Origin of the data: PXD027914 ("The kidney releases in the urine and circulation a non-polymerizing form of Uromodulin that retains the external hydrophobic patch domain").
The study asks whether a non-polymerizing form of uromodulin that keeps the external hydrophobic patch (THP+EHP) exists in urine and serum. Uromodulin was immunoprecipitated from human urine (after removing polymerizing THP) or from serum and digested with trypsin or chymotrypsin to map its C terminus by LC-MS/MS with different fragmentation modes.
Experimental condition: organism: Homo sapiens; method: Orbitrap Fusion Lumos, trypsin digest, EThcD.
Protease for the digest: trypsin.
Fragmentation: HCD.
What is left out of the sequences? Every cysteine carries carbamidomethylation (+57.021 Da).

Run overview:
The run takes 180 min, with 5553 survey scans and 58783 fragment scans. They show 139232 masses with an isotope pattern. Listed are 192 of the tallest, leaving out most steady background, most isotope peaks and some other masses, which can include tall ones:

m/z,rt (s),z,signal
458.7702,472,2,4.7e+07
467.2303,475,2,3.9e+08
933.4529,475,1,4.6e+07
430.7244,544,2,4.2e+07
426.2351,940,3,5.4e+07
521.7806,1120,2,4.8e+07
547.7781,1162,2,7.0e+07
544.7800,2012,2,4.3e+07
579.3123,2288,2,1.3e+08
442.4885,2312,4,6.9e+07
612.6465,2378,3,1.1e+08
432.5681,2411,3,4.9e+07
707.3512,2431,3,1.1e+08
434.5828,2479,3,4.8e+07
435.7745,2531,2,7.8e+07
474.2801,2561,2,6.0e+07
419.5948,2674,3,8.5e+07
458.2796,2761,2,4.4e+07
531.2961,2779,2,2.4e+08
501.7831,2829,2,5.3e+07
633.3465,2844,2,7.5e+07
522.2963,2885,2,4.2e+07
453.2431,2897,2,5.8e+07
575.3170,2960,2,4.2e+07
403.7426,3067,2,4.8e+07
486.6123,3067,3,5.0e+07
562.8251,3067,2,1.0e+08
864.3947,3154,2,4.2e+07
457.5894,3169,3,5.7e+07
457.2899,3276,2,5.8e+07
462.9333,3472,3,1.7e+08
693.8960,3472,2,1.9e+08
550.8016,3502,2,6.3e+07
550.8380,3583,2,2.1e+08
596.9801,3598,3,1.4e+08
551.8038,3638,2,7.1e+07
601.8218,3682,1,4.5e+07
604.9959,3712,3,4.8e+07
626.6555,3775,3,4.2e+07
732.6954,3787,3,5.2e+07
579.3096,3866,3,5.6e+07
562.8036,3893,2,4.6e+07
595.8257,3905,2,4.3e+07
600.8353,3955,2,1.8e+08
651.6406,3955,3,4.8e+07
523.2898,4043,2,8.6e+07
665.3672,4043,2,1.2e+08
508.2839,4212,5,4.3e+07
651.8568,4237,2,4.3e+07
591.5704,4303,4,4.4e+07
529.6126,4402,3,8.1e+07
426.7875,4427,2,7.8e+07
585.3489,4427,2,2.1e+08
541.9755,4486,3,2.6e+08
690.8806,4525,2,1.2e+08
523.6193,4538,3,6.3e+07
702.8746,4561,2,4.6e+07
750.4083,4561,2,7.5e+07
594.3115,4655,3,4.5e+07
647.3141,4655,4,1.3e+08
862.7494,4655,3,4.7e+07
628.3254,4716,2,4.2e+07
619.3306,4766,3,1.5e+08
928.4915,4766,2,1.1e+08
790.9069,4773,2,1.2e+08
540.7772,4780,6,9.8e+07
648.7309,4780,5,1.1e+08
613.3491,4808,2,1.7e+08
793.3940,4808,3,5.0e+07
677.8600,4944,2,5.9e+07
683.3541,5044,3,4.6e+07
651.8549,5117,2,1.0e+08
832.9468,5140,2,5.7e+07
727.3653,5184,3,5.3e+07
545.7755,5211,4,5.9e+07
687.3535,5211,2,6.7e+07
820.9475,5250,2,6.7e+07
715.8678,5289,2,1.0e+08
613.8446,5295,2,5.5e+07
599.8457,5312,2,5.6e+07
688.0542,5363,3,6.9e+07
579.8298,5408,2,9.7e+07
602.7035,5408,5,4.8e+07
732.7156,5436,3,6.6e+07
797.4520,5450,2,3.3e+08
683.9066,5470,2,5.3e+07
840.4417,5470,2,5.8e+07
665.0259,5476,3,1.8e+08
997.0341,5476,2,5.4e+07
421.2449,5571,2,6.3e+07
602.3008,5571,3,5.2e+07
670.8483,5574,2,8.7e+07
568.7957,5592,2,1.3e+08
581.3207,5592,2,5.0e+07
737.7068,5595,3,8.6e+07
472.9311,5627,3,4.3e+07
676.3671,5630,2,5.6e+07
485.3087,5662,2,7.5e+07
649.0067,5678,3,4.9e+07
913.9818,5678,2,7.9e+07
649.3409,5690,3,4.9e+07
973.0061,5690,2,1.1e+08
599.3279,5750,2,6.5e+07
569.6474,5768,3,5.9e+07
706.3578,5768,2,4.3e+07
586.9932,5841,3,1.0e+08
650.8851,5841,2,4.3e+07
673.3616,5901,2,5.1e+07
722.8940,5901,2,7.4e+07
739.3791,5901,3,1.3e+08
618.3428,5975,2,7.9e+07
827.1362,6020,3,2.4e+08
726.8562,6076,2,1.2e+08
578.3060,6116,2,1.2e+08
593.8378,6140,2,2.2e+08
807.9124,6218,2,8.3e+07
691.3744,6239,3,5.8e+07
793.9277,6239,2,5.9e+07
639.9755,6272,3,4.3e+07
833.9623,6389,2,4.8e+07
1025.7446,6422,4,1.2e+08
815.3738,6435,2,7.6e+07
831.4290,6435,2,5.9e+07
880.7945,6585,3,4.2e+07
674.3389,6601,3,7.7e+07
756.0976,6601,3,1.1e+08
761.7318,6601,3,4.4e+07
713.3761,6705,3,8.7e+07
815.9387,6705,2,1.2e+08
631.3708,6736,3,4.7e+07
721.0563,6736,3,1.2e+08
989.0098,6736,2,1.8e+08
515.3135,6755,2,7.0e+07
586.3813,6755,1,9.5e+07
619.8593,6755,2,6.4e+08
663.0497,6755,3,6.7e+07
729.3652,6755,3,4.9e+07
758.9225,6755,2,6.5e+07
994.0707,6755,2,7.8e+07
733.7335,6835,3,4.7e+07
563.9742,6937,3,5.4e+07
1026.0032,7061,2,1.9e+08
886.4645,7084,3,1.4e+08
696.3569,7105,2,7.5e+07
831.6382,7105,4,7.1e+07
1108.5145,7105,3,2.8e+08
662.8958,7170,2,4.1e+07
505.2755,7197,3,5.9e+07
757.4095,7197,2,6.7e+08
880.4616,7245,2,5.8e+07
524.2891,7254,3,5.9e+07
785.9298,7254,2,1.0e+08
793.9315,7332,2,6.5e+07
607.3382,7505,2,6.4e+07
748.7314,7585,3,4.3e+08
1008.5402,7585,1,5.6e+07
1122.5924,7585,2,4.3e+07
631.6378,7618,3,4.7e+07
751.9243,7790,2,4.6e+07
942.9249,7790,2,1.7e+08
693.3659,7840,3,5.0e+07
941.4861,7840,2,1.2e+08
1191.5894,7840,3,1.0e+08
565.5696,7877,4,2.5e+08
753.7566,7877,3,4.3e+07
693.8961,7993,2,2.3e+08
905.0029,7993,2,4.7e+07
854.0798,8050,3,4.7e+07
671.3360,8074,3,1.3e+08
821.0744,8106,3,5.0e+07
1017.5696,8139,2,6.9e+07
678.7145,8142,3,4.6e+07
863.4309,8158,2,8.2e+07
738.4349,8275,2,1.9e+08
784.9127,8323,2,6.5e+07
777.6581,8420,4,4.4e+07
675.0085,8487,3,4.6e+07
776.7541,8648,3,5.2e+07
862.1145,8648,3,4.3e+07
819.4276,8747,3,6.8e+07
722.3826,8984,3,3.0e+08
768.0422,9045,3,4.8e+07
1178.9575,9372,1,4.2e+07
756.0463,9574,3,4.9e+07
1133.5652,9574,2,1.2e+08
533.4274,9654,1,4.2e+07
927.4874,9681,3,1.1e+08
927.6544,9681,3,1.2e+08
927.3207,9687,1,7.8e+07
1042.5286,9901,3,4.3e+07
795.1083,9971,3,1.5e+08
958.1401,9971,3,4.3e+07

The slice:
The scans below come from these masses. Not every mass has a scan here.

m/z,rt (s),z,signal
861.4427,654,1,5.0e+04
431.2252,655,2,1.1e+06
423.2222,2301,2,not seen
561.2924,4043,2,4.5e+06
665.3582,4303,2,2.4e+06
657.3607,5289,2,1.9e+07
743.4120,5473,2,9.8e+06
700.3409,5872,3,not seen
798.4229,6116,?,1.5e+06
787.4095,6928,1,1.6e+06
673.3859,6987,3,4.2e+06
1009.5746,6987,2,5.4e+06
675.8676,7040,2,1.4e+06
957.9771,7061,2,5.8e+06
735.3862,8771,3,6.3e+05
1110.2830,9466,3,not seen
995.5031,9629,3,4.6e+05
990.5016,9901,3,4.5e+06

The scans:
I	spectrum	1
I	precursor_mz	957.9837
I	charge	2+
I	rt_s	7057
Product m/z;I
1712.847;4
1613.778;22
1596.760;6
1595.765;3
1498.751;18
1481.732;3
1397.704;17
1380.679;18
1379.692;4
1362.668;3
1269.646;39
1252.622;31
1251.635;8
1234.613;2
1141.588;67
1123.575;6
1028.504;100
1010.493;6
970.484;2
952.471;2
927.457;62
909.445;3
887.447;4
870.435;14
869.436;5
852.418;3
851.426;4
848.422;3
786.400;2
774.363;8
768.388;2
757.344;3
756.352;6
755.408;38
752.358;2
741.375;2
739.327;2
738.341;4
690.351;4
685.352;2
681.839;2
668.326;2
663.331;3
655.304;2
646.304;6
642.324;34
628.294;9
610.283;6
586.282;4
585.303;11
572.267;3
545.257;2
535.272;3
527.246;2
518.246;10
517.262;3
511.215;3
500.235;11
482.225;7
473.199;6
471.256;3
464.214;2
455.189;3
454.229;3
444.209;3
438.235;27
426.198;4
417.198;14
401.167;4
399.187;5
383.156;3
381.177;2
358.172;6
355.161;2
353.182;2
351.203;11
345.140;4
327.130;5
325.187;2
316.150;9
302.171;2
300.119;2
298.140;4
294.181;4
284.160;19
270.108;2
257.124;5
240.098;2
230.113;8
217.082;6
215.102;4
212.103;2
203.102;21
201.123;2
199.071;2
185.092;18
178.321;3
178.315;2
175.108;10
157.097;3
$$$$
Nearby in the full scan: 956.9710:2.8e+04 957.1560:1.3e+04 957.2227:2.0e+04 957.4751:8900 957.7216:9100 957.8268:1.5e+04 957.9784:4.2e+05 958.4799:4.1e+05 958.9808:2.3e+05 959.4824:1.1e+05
Likeliest peptide: TTVDTQQLTGDLGFSGFK 90%
Peak annotations: y2 294.181, y3 351.203, y4 438.235, y5 585.303, y6 642.324, y7 755.408, y8 870.435, y9 927.457, y10 1028.504, y11 1141.588, y12 1269.646, y13 1397.704, y14 1498.751, y15 1613.778, y16 1712.847, b2 203.102, b3 302.171, b4 417.198, b5 518.246, b6 646.304, b7 774.363, b8 887.447, y8-H2O 852.418, y9-H2O 909.445, y10-H2O 1010.493, y11-H2O 1123.575, y12-H2O 1251.635, y12-NH3 1252.622, y13-H2O 1379.692, y13-NH3 1380.679, y13-H2O^2 690.351, y14-NH3 1481.732, y15-H2O 1595.765, y15-NH3 1596.760, y16-NH3^2 848.422, b2-H2O 185.092, b3-H2O 284.160, b4-H2O 399.187, b5-H2O 500.235, b6-H2O 628.294, b7-H2O 756.352, b8-H2O 869.436, b9-H2O 970.484, a2 175.108, DT-H2O internal 199.071, TV internal 201.123, TQ-H2O internal 212.103, VD internal 215.102, DT internal 217.082, TQ internal 230.113, QQ internal 257.124, TVD-H2O internal 298.140, TVD internal 316.150, DTQ-H2O internal 327.130, DTQ internal 345.140, TQQ internal 358.172, VDTQ internal 444.209, TQQL internal 471.256, DTQQ internal 473.199

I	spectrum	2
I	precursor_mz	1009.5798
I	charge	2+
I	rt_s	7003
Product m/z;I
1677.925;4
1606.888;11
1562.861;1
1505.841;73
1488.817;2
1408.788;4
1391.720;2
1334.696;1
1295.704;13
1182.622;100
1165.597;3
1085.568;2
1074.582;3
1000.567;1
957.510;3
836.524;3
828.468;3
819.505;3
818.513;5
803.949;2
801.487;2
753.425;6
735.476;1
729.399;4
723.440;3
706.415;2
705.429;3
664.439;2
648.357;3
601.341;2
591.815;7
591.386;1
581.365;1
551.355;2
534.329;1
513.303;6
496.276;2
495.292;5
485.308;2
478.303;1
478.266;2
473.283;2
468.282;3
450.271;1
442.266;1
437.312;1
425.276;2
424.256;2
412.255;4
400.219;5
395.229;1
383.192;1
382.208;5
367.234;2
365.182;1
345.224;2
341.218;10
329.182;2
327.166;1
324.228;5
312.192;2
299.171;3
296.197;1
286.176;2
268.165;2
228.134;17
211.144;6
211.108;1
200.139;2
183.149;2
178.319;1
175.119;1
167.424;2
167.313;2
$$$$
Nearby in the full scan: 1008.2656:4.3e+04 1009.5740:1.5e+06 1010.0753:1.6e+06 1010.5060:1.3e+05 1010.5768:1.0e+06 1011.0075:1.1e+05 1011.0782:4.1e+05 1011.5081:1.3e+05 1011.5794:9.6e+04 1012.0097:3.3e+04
Likeliest peptide: LNLATPLLPQEVQQQGIR 90%
Peak annotations: y1 175.119, y3 345.224, y4 473.283, y5 601.341, y6 729.399, y7 828.468, y8 957.510, y9 1085.568, y10 1182.622, y10^2 591.815, y11 1295.704, y11^2 648.357, y12 1408.788, y13 1505.841, y13^2 753.425, y14 1606.888, y14^2 803.949, y15 1677.925, b2 228.134, b3 341.218, b4 412.255, b5 513.303, b7 723.440, b8 836.524, y10-NH3 1165.597, y13-NH3 1488.817, b2-NH3 211.108, b4-NH3 395.229, b5-H2O 495.292, b5-NH3 496.276, b7-H2O 705.429, b7-NH3 706.415, b8-H2O 818.513, a2 200.139, a5 485.308, precursor-H2O^2 1000.567, PL-CO internal 183.149, PL internal 211.144, LAT-H2O internal 268.165, LAT internal 286.176, NLA internal 299.171, TPL internal 312.192, PLL internal 324.228, NLAT internal 400.219, TPLL internal 425.276

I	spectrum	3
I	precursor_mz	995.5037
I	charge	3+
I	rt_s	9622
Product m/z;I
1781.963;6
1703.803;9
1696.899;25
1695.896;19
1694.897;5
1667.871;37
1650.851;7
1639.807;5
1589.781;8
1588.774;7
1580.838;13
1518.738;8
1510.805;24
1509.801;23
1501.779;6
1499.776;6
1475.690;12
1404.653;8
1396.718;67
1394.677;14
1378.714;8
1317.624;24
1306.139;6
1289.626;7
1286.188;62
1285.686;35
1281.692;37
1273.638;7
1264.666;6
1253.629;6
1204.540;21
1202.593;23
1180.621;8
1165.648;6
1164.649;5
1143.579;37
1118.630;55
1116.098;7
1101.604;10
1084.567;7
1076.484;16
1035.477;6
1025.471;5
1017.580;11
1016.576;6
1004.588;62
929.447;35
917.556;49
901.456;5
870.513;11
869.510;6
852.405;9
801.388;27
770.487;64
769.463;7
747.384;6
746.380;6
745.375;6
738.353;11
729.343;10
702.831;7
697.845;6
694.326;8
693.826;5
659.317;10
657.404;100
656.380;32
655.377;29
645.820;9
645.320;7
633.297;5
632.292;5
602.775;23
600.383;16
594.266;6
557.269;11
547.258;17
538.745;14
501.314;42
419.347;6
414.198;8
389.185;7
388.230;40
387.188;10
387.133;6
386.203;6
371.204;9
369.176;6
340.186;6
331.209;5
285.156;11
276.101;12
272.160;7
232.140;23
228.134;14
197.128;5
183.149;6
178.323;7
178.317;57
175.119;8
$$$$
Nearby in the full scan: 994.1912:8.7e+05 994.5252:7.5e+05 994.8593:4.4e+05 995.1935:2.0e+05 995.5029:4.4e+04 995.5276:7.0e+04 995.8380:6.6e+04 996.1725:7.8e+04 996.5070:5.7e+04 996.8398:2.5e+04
Likeliest peptide: VDREGPFQM(ox)QISALDYNSFLGVIGVGR 99%
Peak annotations: y1 175.119, y2 232.140, y3 331.209, y4 388.230, y5 501.314, y6 600.383, y7 657.404, y8 770.487, y9 917.556, y10 1004.588, y11 1118.630, y12 1281.692, y13 1396.718, y14 1509.801, y15 1580.838, y16 1667.871, b3 371.204, b5 557.269, b7 801.388, b8 929.447, b9 1076.484, b9^2 538.745, b10 1204.540, b10^2 602.775, b11 1317.624, b11^2 659.317, b12 1404.653, b12^2 702.831, b13 1475.690, b13^2 738.353, b14 1588.774, b15 1703.803, b15^2 852.405, y11-NH3 1101.604, y12-NH3 1264.666, y13-H2O 1378.714, y16-NH3 1650.851, b10-NH3^2 594.266, b11-CH4SO 1253.629, b12-H2O^2 693.826, b13-H2O^2 729.343, b15-CH4SO 1639.807, b18-H2O^2 1025.471, a8 901.456, a11 1289.626, ISA internal 272.160, QM(ox) internal 276.101, SALD internal 387.188, M(ox)QI internal 389.185, b12-H2O^2 13C 694.326, y14 13C 1510.805, b14 13C 1589.781

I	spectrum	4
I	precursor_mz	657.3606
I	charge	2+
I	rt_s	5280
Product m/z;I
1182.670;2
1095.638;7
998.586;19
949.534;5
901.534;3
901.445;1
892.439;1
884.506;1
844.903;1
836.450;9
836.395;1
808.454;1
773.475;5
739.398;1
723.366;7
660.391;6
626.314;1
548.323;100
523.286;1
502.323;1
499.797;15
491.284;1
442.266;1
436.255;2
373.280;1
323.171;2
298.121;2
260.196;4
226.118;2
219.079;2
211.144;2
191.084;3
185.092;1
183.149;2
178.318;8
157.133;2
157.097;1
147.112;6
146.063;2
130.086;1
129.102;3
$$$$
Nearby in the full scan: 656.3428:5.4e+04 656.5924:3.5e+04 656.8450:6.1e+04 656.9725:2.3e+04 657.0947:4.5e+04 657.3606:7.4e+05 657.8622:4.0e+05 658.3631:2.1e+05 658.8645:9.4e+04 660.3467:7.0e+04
Likeliest peptide: MSPPQISAEILK 98%
Peak annotations: y1 147.112, y2 260.196, y3 373.280, y4 502.323, y6 660.391, y7 773.475, y8 901.534, y9 998.586, y9^2 499.797, y10 1095.638, y10^2 548.323, y11 1182.670, b2 219.079, y1-H2O 129.102, y1-NH3 130.086, y8-NH3 884.506, y8-H2O^2 442.266, y9-NH3^2 491.284, b3-H2O 298.121, a2 191.084, SP-CO internal 157.097, SP internal 185.092, PQ internal 226.118, PPQ internal 323.171, PPQI internal 436.255, PPQIS internal 523.286, PQISAE internal 626.314

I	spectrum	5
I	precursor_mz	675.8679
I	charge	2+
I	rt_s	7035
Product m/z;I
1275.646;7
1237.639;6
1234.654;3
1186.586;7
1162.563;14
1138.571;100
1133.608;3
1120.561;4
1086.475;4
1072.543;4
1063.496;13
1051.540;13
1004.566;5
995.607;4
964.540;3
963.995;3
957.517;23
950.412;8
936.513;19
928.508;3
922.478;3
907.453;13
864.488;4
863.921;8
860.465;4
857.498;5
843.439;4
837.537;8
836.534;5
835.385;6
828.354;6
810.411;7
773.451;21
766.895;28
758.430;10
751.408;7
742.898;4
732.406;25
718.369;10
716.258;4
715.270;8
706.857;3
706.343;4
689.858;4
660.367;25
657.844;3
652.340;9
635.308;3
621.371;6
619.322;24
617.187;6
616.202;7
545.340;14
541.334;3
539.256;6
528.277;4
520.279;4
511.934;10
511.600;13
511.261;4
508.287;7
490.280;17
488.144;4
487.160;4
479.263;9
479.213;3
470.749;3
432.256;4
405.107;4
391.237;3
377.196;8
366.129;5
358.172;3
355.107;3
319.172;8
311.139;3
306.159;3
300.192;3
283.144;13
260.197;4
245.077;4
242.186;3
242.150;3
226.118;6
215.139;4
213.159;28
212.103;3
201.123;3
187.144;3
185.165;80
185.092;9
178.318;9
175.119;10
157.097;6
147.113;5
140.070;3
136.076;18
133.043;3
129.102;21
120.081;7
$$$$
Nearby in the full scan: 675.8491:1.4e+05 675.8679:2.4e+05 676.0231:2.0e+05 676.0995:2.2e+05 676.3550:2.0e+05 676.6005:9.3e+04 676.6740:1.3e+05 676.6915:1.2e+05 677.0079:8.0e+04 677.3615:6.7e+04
Likeliest peptide: LVSDYIDLLGSR 99%
Peak annotations: y1 175.119, y3 319.172, y4 432.256, y5 545.340, y6 660.367, y7 773.451, y8 936.513, y9 1051.540, y10 1138.571, y11 1237.639, y11^2 619.322, b2 213.159, b3 300.192, y10-H2O 1120.561, a2 185.165, SDY internal 366.129, SDYI internal 479.213, imm(Y) 136.076
Likely interfering peptide: VLSTVNHLVLDEADEMLK, 3+, precursor 676.02. Ions: y1 147.113, y2 260.197, y3 391.237, y4 520.279, y5 635.308, y6 706.343, b7 751.408, y7 835.385, b8 864.488, y8 950.412, y9 1063.496, y10 1162.563, y11 1275.646

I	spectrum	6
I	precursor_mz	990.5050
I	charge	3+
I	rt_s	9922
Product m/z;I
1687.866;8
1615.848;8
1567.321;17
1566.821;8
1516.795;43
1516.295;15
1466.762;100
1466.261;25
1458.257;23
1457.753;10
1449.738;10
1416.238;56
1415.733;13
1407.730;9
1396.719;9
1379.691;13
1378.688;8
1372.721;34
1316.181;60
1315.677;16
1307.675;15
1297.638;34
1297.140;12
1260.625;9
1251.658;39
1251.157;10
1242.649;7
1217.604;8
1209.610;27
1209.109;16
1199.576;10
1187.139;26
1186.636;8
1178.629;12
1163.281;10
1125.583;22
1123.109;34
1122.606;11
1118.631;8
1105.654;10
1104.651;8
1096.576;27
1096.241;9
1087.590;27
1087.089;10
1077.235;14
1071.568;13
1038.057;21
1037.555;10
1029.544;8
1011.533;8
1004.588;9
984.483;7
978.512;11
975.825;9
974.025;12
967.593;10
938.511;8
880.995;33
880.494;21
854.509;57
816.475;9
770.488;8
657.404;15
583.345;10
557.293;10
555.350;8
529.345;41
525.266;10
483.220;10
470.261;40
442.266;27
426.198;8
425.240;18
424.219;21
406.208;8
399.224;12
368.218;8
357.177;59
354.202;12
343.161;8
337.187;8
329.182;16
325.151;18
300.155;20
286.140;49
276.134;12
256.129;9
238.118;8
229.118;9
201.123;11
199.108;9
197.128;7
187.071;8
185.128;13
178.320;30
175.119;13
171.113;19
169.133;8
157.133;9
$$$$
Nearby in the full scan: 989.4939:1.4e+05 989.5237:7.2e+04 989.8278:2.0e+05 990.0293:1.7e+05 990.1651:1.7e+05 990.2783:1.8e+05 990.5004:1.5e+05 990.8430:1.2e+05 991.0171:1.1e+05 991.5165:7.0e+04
Likeliest peptide: VDREGPFQMQISALDYNSFLGVIGVGR selected as M+1 60%
Peak annotations: y1 175.119, y7 657.404, y8 770.488, y10 1004.588, y11 1118.631, y13 1396.719, y13-NH3 1379.691, y19-H2O^2 1011.533, b4-NH3 483.220

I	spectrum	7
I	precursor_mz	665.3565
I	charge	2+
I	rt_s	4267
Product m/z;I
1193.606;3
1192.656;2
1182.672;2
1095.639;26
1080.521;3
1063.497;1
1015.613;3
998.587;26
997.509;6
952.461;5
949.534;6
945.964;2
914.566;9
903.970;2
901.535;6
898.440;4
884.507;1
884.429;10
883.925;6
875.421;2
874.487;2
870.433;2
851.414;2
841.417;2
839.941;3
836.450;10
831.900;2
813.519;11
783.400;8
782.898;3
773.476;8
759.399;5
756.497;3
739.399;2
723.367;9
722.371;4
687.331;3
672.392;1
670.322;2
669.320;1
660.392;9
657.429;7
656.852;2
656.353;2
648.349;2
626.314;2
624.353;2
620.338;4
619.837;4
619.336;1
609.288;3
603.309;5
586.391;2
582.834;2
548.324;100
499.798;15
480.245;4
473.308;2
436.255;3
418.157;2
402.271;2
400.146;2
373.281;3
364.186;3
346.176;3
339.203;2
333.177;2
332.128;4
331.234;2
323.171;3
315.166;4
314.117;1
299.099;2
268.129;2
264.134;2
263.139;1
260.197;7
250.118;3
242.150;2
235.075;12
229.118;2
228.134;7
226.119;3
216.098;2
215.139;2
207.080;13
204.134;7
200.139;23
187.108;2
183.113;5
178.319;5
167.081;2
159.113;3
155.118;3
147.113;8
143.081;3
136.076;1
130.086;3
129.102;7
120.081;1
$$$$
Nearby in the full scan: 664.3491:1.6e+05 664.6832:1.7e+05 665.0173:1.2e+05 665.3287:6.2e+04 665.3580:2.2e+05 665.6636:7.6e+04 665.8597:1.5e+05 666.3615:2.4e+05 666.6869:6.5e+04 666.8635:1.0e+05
Relative to scan 4, this peptide measures about 15.99 Da heavier. The peaks in common include that scan's y6, y7, y8, y9, y9^2, y10, y10^2 and y11. Shifted by that mass: that scan's b2 to 235.075.
Likeliest peptide: M(ox)SPPQISAEILK 99%
Peak annotations: y1 147.113, y2 260.197, y3 373.281, y6 660.392, y7 773.476, y8 901.535, y9 998.587, y9^2 499.798, y10 1095.639, y10^2 548.324, y11 1182.672, b2 235.075, b3 332.128, b6 670.322, y1-H2O 129.102, y1-NH3 130.086, y8-NH3 884.507, y11-H2O^2 582.834, b3-CH4SO 268.129, b3-H2O 314.117, a2 207.080, precursor-H2O^2 656.353, PQ internal 226.119, QI internal 242.150, PPQ internal 323.171, PQI internal 339.203, PPQI internal 436.255, PQISAE internal 626.314, precursor-H2O^2 13C 656.852

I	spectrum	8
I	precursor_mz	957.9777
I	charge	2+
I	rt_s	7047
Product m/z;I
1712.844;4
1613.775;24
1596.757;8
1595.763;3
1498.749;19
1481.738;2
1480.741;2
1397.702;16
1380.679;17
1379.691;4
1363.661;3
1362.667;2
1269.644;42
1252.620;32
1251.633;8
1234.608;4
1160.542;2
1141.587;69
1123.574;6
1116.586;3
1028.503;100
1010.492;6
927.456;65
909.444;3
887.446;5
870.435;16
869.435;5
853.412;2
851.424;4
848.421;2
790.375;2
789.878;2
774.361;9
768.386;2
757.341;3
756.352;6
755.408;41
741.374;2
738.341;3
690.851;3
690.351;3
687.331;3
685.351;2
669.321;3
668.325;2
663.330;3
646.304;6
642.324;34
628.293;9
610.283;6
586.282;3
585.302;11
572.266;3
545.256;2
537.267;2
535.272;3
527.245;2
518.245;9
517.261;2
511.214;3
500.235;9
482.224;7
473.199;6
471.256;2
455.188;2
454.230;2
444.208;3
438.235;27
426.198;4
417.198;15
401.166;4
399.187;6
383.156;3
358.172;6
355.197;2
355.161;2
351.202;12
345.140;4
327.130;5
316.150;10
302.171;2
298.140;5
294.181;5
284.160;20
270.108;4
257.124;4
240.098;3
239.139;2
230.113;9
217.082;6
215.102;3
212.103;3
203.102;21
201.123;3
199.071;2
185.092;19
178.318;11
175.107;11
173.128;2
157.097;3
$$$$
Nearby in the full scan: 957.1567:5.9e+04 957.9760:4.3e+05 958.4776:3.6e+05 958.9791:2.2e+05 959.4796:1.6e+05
Same precursor as scan 1 and at about the same time. Recurring here: that scan's y9, y10, y11, y12, y13, y14, y15 and y16.
Likeliest peptide: TTVDTQQLTGDLGFSGFK 99%
Peak annotations: y2 294.181, y3 351.202, y4 438.235, y5 585.302, y6 642.324, y7 755.408, y8 870.435, y9 927.456, y10 1028.503, y11 1141.587, y12 1269.644, y13 1397.702, y14 1498.749, y15 1613.775, y16 1712.844, b2 203.102, b3 302.171, b4 417.198, b5 518.245, b6 646.304, b7 774.361, b8 887.446, b11 1160.542, y8-NH3 853.412, y9-H2O 909.444, y10-H2O 1010.492, y11-H2O 1123.574, y12-H2O 1251.633, y12-NH3 1252.620, y13-H2O 1379.691, y13-NH3 1380.679, y13-H2O^2 690.351, y14-H2O 1480.741, y14-NH3 1481.738, y15-H2O 1595.763, y15-NH3 1596.757, y16-NH3^2 848.421, b2-H2O 185.092, b3-H2O 284.160, b4-H2O 399.187, b5-H2O 500.235, b6-H2O 628.293, b7-H2O 756.352, b7-NH3 757.341, b8-H2O 869.435, a2 175.107, TV-CO internal 173.128, DT-H2O internal 199.071, TV internal 201.123, TQ-H2O internal 212.103, VD internal 215.102, DT internal 217.082, TQ internal 230.113, QQ internal 257.124, TVD-H2O internal 298.140, TVD internal 316.150, DTQ-H2O internal 327.130, DTQ internal 345.140, TQQ internal 358.172, VDTQ internal 444.208, TQQL internal 471.256, DTQQ internal 473.199, y13-H2O^2 13C 690.851

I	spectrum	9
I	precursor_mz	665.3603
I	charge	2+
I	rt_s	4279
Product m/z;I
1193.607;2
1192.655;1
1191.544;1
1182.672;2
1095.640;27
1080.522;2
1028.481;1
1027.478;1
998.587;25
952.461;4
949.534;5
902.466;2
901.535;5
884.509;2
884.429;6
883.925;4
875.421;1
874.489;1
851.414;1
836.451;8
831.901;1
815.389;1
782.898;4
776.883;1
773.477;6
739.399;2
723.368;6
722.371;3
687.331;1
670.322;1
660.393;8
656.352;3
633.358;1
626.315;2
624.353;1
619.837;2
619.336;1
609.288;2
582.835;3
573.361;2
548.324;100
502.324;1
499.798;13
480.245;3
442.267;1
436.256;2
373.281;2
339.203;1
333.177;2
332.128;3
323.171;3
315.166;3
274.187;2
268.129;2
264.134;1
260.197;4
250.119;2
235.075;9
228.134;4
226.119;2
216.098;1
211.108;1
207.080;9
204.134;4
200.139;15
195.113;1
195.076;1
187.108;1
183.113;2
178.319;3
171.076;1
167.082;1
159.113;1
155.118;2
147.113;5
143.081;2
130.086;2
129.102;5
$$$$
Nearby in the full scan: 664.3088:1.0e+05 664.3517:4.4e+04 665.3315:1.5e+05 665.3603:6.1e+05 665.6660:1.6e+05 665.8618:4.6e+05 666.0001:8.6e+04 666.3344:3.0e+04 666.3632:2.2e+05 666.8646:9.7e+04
Same precursor as scan 7 and at about the same time. Recurring here: that scan's y6, y7, y8, y9, y9^2, y10, y10^2 and y11.
Likeliest peptide: M(ox)SPPQISAEILK 99%
Peak annotations: y1 147.113, y2 260.197, y3 373.281, y4 502.324, y5 573.361, y6 660.393, y7 773.477, y8 901.535, y9 998.587, y9^2 499.798, y10 1095.640, y10^2 548.324, y11 1182.672, b2 235.075, b3 332.128, b6 670.322, y1-H2O 129.102, y1-NH3 130.086, y8-NH3 884.509, y8-H2O^2 442.267, y11-H2O^2 582.835, b2-CH4SO 171.076, b3-CH4SO 268.129, a2 207.080, precursor-CH4SO^2 633.358, precursor-H2O^2 656.352, PP internal 195.113, PQ internal 226.119, PPQ internal 323.171, PQI internal 339.203, PPQI internal 436.256, PQISAE internal 626.315

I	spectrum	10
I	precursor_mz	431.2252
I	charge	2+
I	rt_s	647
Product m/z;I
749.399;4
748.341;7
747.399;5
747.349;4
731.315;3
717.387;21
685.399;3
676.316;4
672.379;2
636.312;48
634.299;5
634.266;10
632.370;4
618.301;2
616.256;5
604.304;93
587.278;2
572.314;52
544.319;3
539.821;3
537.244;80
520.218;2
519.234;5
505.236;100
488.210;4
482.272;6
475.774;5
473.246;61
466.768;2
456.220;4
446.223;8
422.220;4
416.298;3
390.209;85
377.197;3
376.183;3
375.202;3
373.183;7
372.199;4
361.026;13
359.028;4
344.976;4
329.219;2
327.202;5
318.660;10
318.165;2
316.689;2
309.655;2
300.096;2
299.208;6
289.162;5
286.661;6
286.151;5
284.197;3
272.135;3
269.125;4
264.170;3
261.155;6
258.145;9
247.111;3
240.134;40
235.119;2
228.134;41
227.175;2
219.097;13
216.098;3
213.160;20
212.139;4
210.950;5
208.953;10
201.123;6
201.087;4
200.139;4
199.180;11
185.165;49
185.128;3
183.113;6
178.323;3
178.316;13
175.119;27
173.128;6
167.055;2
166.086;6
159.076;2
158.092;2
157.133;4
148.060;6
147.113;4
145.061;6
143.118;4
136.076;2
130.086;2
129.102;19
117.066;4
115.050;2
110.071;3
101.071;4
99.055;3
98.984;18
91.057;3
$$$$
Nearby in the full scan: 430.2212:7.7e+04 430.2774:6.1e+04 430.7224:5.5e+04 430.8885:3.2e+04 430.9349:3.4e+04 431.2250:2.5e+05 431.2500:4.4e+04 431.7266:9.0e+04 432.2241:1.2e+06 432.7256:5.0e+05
Likeliest peptide: GSLVDSQR 98%
Peak annotations: y1 175.119, y3 390.209, y4 505.236, y5 604.304, y6 717.387, b2 145.061, b3 258.145, y1-NH3 158.092, y2-NH3 286.151, y3-H2O 372.199, y3-NH3 373.183, y4-NH3 488.210, y5-NH3 587.278, b3-H2O 240.134, a2 117.066, precursor-H2O^2 422.220, imm(Q) 101.071

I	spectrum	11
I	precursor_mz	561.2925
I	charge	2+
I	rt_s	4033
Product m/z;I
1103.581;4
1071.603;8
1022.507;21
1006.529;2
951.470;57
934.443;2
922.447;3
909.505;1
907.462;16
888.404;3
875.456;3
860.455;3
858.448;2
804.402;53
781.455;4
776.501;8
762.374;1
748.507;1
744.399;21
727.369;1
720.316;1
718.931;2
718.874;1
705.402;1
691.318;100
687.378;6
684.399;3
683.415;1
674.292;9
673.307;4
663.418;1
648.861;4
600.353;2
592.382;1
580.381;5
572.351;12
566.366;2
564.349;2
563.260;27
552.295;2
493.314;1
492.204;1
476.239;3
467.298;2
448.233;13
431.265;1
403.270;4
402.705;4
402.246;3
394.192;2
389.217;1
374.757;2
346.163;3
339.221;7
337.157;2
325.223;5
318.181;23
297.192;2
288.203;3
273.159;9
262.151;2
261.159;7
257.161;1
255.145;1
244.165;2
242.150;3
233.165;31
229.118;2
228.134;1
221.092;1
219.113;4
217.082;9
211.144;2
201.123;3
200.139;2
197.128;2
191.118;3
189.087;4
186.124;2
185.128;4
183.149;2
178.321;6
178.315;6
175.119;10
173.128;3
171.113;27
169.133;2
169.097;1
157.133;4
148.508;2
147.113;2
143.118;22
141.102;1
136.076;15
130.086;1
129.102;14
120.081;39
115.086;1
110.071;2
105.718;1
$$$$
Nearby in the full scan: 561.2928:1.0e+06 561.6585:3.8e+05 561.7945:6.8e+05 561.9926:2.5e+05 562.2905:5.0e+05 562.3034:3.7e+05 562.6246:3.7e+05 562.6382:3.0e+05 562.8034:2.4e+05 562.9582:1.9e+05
Likeliest peptide: VAFIQDCLR 99%
Peak annotations: y1 175.119, y2 288.203, y3 448.233, y4 563.260, y5 691.318, y5^2 346.163, y6 804.402, y6^2 402.705, y7 951.470, y7^2 476.239, y8 1022.507, b2 171.113, b3 318.181, b4 431.265, y5-H2O 673.307, y5-NH3 674.292, y5-H2O^2 337.157, y6-NH3^2 394.192, y7-NH3 934.443, a2 143.118, a4 403.270, AF-CO internal 191.118, AF internal 219.113, FI-CO internal 233.165, IQ internal 242.150, FI internal 261.159, FIQ internal 389.217, imm(F) 120.081

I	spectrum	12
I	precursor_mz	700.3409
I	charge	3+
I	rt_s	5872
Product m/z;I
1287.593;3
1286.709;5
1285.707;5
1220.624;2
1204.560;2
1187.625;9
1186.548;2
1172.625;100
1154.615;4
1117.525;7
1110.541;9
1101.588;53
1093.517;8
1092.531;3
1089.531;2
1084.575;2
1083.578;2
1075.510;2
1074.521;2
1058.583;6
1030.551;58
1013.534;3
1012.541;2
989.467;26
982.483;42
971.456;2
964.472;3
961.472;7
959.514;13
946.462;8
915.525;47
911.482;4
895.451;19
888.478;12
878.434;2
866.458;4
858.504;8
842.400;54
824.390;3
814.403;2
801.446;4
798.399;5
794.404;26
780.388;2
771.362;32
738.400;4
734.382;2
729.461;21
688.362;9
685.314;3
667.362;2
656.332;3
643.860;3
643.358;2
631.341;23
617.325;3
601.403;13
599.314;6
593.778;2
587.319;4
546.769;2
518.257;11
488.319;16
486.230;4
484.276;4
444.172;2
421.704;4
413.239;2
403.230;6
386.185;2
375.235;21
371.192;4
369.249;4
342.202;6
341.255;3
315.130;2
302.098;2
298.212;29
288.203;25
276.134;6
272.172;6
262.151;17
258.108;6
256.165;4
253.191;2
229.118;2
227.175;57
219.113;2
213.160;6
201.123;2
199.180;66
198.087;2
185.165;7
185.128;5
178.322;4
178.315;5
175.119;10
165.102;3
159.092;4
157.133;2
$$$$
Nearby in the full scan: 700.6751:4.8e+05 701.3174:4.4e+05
Likeliest peptide: ERAEIGDAFQSTYIDDLR 90% or ERAELGDAFQSTYIDDLR 10%
The I/L forms fit the peaks equally well.
Peak annotations for the leading candidate: y1 175.119, y2 288.203, y3 403.230, y4 518.257, y5 631.341, y6 794.404, y7 895.451, y8 982.483, y9 1110.541, b4 486.230, b5 599.314, b6 656.332, b7 771.362, b7^2 386.185, b8 842.400, b8^2 421.704, b9 989.467, b10 1117.525, b11 1204.560, y8-H2O 964.472, y9-H2O 1092.531, y9-NH3 1093.517, y9-H2O^2 546.769, b8-H2O 824.390, b9-H2O 971.456, b11-H2O 1186.548, b11-H2O^2 593.778, b12-H2O 1287.593, a8 814.403, a9 961.472, a10 1089.531, AEIG internal 371.192
Likely interfering peptide: LLAADGEQLLLSR, 2+, precursor 699.90. Ions: b2 227.175, y2 262.151, b3 298.212, b4 369.249, y3 375.235, b5 484.276, y4 488.319, y5 601.403, y6 729.461, b8 798.399, y7 858.504, b9 911.482, y8 915.525, y9 1030.551, y10 1101.588, y11 1172.625, y12 1285.707

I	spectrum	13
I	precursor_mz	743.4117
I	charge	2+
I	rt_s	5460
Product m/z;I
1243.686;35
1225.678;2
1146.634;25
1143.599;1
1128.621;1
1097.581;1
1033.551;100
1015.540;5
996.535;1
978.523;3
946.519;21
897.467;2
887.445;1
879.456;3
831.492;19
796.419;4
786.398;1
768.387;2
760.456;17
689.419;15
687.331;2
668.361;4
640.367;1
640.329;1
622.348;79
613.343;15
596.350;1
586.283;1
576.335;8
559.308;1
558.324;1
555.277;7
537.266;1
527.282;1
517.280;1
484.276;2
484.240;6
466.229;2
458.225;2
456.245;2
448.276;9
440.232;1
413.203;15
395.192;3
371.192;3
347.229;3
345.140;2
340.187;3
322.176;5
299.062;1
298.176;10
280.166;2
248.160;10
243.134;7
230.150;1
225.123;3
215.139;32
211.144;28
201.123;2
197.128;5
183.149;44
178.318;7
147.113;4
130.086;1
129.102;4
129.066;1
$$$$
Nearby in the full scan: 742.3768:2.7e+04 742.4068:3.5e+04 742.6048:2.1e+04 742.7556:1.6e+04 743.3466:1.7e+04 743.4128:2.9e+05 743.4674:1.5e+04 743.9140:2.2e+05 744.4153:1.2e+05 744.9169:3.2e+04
Likeliest peptide: EIPLSDAALQTVTK 99%
Peak annotations: y1 147.113, y2 248.160, y3 347.229, y4 448.276, y5 576.335, y6 689.419, y7 760.456, y8 831.492, y9 946.519, y10 1033.551, y10^2 517.280, y11 1146.634, y12 1243.686, y12^2 622.348, b2 243.134, b3 340.187, y1-H2O 129.102, y1-NH3 130.086, y2-H2O 230.150, y5-H2O 558.324, y5-NH3 559.308, y10-H2O 1015.540, y11-H2O 1128.621, y12-H2O 1225.678, y12-H2O^2 613.343, b2-H2O 225.123, b3-H2O 322.176, a2 215.139, IP-CO internal 183.149, LS internal 201.123, IP internal 211.144, PLS-H2O internal 280.166, PLS internal 298.176, SDAA internal 345.140, DAAL internal 371.192, PLSD internal 413.203, PLSDA internal 484.240, PLSDAA internal 555.277

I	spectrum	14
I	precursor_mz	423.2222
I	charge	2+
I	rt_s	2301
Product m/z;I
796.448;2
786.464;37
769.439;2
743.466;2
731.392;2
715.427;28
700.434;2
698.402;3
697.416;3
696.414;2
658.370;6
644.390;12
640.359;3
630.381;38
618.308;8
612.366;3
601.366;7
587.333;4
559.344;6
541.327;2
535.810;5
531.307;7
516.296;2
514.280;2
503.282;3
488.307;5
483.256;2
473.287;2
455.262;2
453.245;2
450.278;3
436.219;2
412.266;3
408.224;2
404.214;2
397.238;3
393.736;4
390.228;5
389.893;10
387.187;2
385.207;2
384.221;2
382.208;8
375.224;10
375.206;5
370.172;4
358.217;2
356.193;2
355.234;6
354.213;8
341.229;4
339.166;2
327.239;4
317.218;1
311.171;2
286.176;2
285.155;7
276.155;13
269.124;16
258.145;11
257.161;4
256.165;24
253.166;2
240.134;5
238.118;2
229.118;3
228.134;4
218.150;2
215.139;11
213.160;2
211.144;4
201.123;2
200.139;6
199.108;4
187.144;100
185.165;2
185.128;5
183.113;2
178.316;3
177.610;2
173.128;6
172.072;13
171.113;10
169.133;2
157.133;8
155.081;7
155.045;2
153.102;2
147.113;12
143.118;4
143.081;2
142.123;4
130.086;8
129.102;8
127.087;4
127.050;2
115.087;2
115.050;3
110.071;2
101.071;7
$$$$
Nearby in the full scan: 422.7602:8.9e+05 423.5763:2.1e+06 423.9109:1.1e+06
Likeliest peptide: (carb)-ALDVQEK 40%
Peak annotations: y1 147.113, y2 276.155, y3 404.214, y4 503.282, y5 618.308, y6 731.392, b1 115.050, b2 228.134, y1-H2O 129.102, y1-NH3 130.086, y2-H2O 258.145, y3-NH3 387.187, a2 200.139, imm(Q) 101.071

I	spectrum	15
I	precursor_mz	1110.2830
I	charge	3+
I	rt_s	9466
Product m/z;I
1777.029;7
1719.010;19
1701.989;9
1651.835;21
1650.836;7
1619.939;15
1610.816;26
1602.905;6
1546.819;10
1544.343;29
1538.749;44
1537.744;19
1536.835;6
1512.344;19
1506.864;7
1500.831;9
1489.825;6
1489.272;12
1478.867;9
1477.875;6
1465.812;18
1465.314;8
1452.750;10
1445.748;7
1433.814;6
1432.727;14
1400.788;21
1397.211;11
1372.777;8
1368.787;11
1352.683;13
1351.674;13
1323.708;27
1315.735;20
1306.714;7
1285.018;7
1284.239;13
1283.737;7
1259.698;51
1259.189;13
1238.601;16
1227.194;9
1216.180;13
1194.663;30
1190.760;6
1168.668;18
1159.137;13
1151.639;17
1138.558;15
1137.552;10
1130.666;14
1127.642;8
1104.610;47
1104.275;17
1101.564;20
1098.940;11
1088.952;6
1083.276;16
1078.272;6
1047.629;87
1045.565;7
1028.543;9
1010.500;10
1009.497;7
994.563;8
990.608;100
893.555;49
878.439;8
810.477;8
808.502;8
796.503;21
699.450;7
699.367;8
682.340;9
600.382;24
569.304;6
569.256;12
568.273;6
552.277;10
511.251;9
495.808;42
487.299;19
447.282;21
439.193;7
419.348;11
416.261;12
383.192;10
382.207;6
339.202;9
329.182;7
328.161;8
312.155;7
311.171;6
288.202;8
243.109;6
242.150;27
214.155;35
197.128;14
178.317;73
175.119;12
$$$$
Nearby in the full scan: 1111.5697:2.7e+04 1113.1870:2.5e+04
Likeliest peptide: QLSAEGILSLRPQILVGTEEM(ox)GPPPVLAQIR 90% or QLSAEGILSLRPQLLVGTEEM(ox)GPPPVLAQIR 10%
The I/L forms fit the peaks equally well.
Peak annotations for the leading candidate: y1 175.119, y2 288.202, y3 416.261, y4 487.299, y5 600.382, y6 699.450, y7 796.503, y8 893.555, y8^2 447.282, y9 990.608, y9^2 495.808, y10 1047.629, y11 1194.663, y12 1323.708, y13 1452.750, y15 1610.816, y21^2 1159.137, y23^2 1259.189, y24^2 1315.735, y26^2 1400.788, y27^2 1465.314, y28^2 1500.831, y29^2 1544.343, b2 242.150, b3 329.182, b7 699.367, b11 1168.668, b14 1506.864, b15 1619.939, b15^2 810.477, b16 1719.010, y11-CH4SO 1130.666, y15-CH4SO 1546.819, y23-CH4SO^2 1227.194, y24-CH4SO^2 1283.737, y26-CH4SO^2 1368.787, y29-CH4SO^2 1512.344, b3-H2O 311.171, b3-NH3 312.155, b4-H2O 382.207, b4-NH3 383.192, b5-H2O 511.251, b6-H2O 568.273, b6-NH3 569.256, b7-NH3 682.340, b10-H2O 994.563, b11-NH3 1151.639, b14-NH3 1489.825, b16-NH3 1701.989, a2 214.155, a14 1478.867, precursor-CH4SO^3 1088.952, precursor-H2O^3 1104.275, precursor-NH3^3 1104.610, PV internal 197.128, PQI internal 339.202, y24-CH4SO^2 13C 1284.239, y27^2 13C 1465.812

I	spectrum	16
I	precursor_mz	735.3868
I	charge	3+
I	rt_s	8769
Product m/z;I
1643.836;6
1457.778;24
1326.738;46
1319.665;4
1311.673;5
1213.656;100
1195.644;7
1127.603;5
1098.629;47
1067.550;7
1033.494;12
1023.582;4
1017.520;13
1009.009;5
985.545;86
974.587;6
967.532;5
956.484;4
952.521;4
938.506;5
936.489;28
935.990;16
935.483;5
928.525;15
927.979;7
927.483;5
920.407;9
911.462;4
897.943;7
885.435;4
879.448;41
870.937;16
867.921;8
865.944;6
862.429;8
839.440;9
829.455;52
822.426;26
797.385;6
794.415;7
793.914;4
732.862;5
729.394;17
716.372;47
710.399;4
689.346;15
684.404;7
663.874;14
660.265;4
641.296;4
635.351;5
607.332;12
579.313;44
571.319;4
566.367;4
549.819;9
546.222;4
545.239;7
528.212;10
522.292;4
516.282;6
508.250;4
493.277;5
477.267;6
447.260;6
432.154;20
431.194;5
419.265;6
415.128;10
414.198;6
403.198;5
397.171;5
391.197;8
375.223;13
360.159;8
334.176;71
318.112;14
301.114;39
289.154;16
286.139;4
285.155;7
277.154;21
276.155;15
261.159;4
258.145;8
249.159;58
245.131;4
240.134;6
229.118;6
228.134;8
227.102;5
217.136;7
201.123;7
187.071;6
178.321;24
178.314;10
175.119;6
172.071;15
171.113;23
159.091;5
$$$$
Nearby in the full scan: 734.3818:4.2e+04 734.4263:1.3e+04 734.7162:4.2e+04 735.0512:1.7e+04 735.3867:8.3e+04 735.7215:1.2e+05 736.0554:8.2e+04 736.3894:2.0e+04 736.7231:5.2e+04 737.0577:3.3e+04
Likeliest peptide: GIYLNGEMIDLGVLHGFVEK 99%
Peak annotations: y2 276.155, y3 375.223, y4 522.292, y5 579.313, y6 716.372, y7 829.455, y8 928.525, y9 985.545, y9^2 493.277, y10 1098.629, y10^2 549.819, y11 1213.656, y11^2 607.332, y12 1326.738, y12^2 663.874, y13 1457.778, y13^2 729.394, y14^2 793.914, y15 1643.836, y15^2 822.426, y16^2 879.448, y17^2 935.990, y18^2 1017.520, b2 171.113, b3 334.176, b4 447.260, y2-H2O 258.145, y9-H2O 967.532, y11-H2O 1195.644, y16-NH3^2 870.937, y17-NH3^2 927.483, y18-NH3^2 1009.009, b18-NH3^2 956.484, a4 419.265, NG internal 172.071, GE internal 187.071, ID-CO internal 201.123, MI-CO internal 217.136, LN internal 228.134, ID internal 229.118, MI internal 245.131, IY-CO internal 249.159, IY internal 277.154, LNG internal 285.155, DLG internal 286.139, NGE internal 301.114, GEM internal 318.112, MID internal 360.159, YLN internal 391.197, LNGE internal 414.198, GEMI internal 431.194, NGEM internal 432.154, y14^2 13C 794.415, y17-NH3^2 13C 927.979, y17^2 13C 936.489

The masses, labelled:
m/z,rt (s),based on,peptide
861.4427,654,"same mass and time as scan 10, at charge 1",GSLVDSQR
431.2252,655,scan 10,GSLVDSQR
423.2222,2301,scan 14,(carb)-ALDVQEK (only a guess)
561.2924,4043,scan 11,VAFIQDCLR
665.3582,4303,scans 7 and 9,M(ox)SPPQISAEILK
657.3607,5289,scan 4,MSPPQISAEILK
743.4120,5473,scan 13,EIPLSDAALQTVTK
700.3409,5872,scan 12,ERAEIGDAFQSTYIDDLR
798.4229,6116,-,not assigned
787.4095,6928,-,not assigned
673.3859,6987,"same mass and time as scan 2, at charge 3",LNLATPLLPQEVQQQGIR
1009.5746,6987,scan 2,LNLATPLLPQEVQQQGIR
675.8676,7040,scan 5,LVSDYIDLLGSR
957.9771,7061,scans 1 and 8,TTVDTQQLTGDLGFSGFK
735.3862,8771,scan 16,GIYLNGEMIDLGVLHGFVEK
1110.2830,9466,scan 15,QLSAEGILSLRPQILVGTEEM(ox)GPPPVLAQIR
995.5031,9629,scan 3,VDREGPFQM(ox)QISALDYNSFLGVIGVGR
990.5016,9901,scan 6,VDREGPFQMQISALDYNSFLGVIGVGR selected as M+1 (uncertain)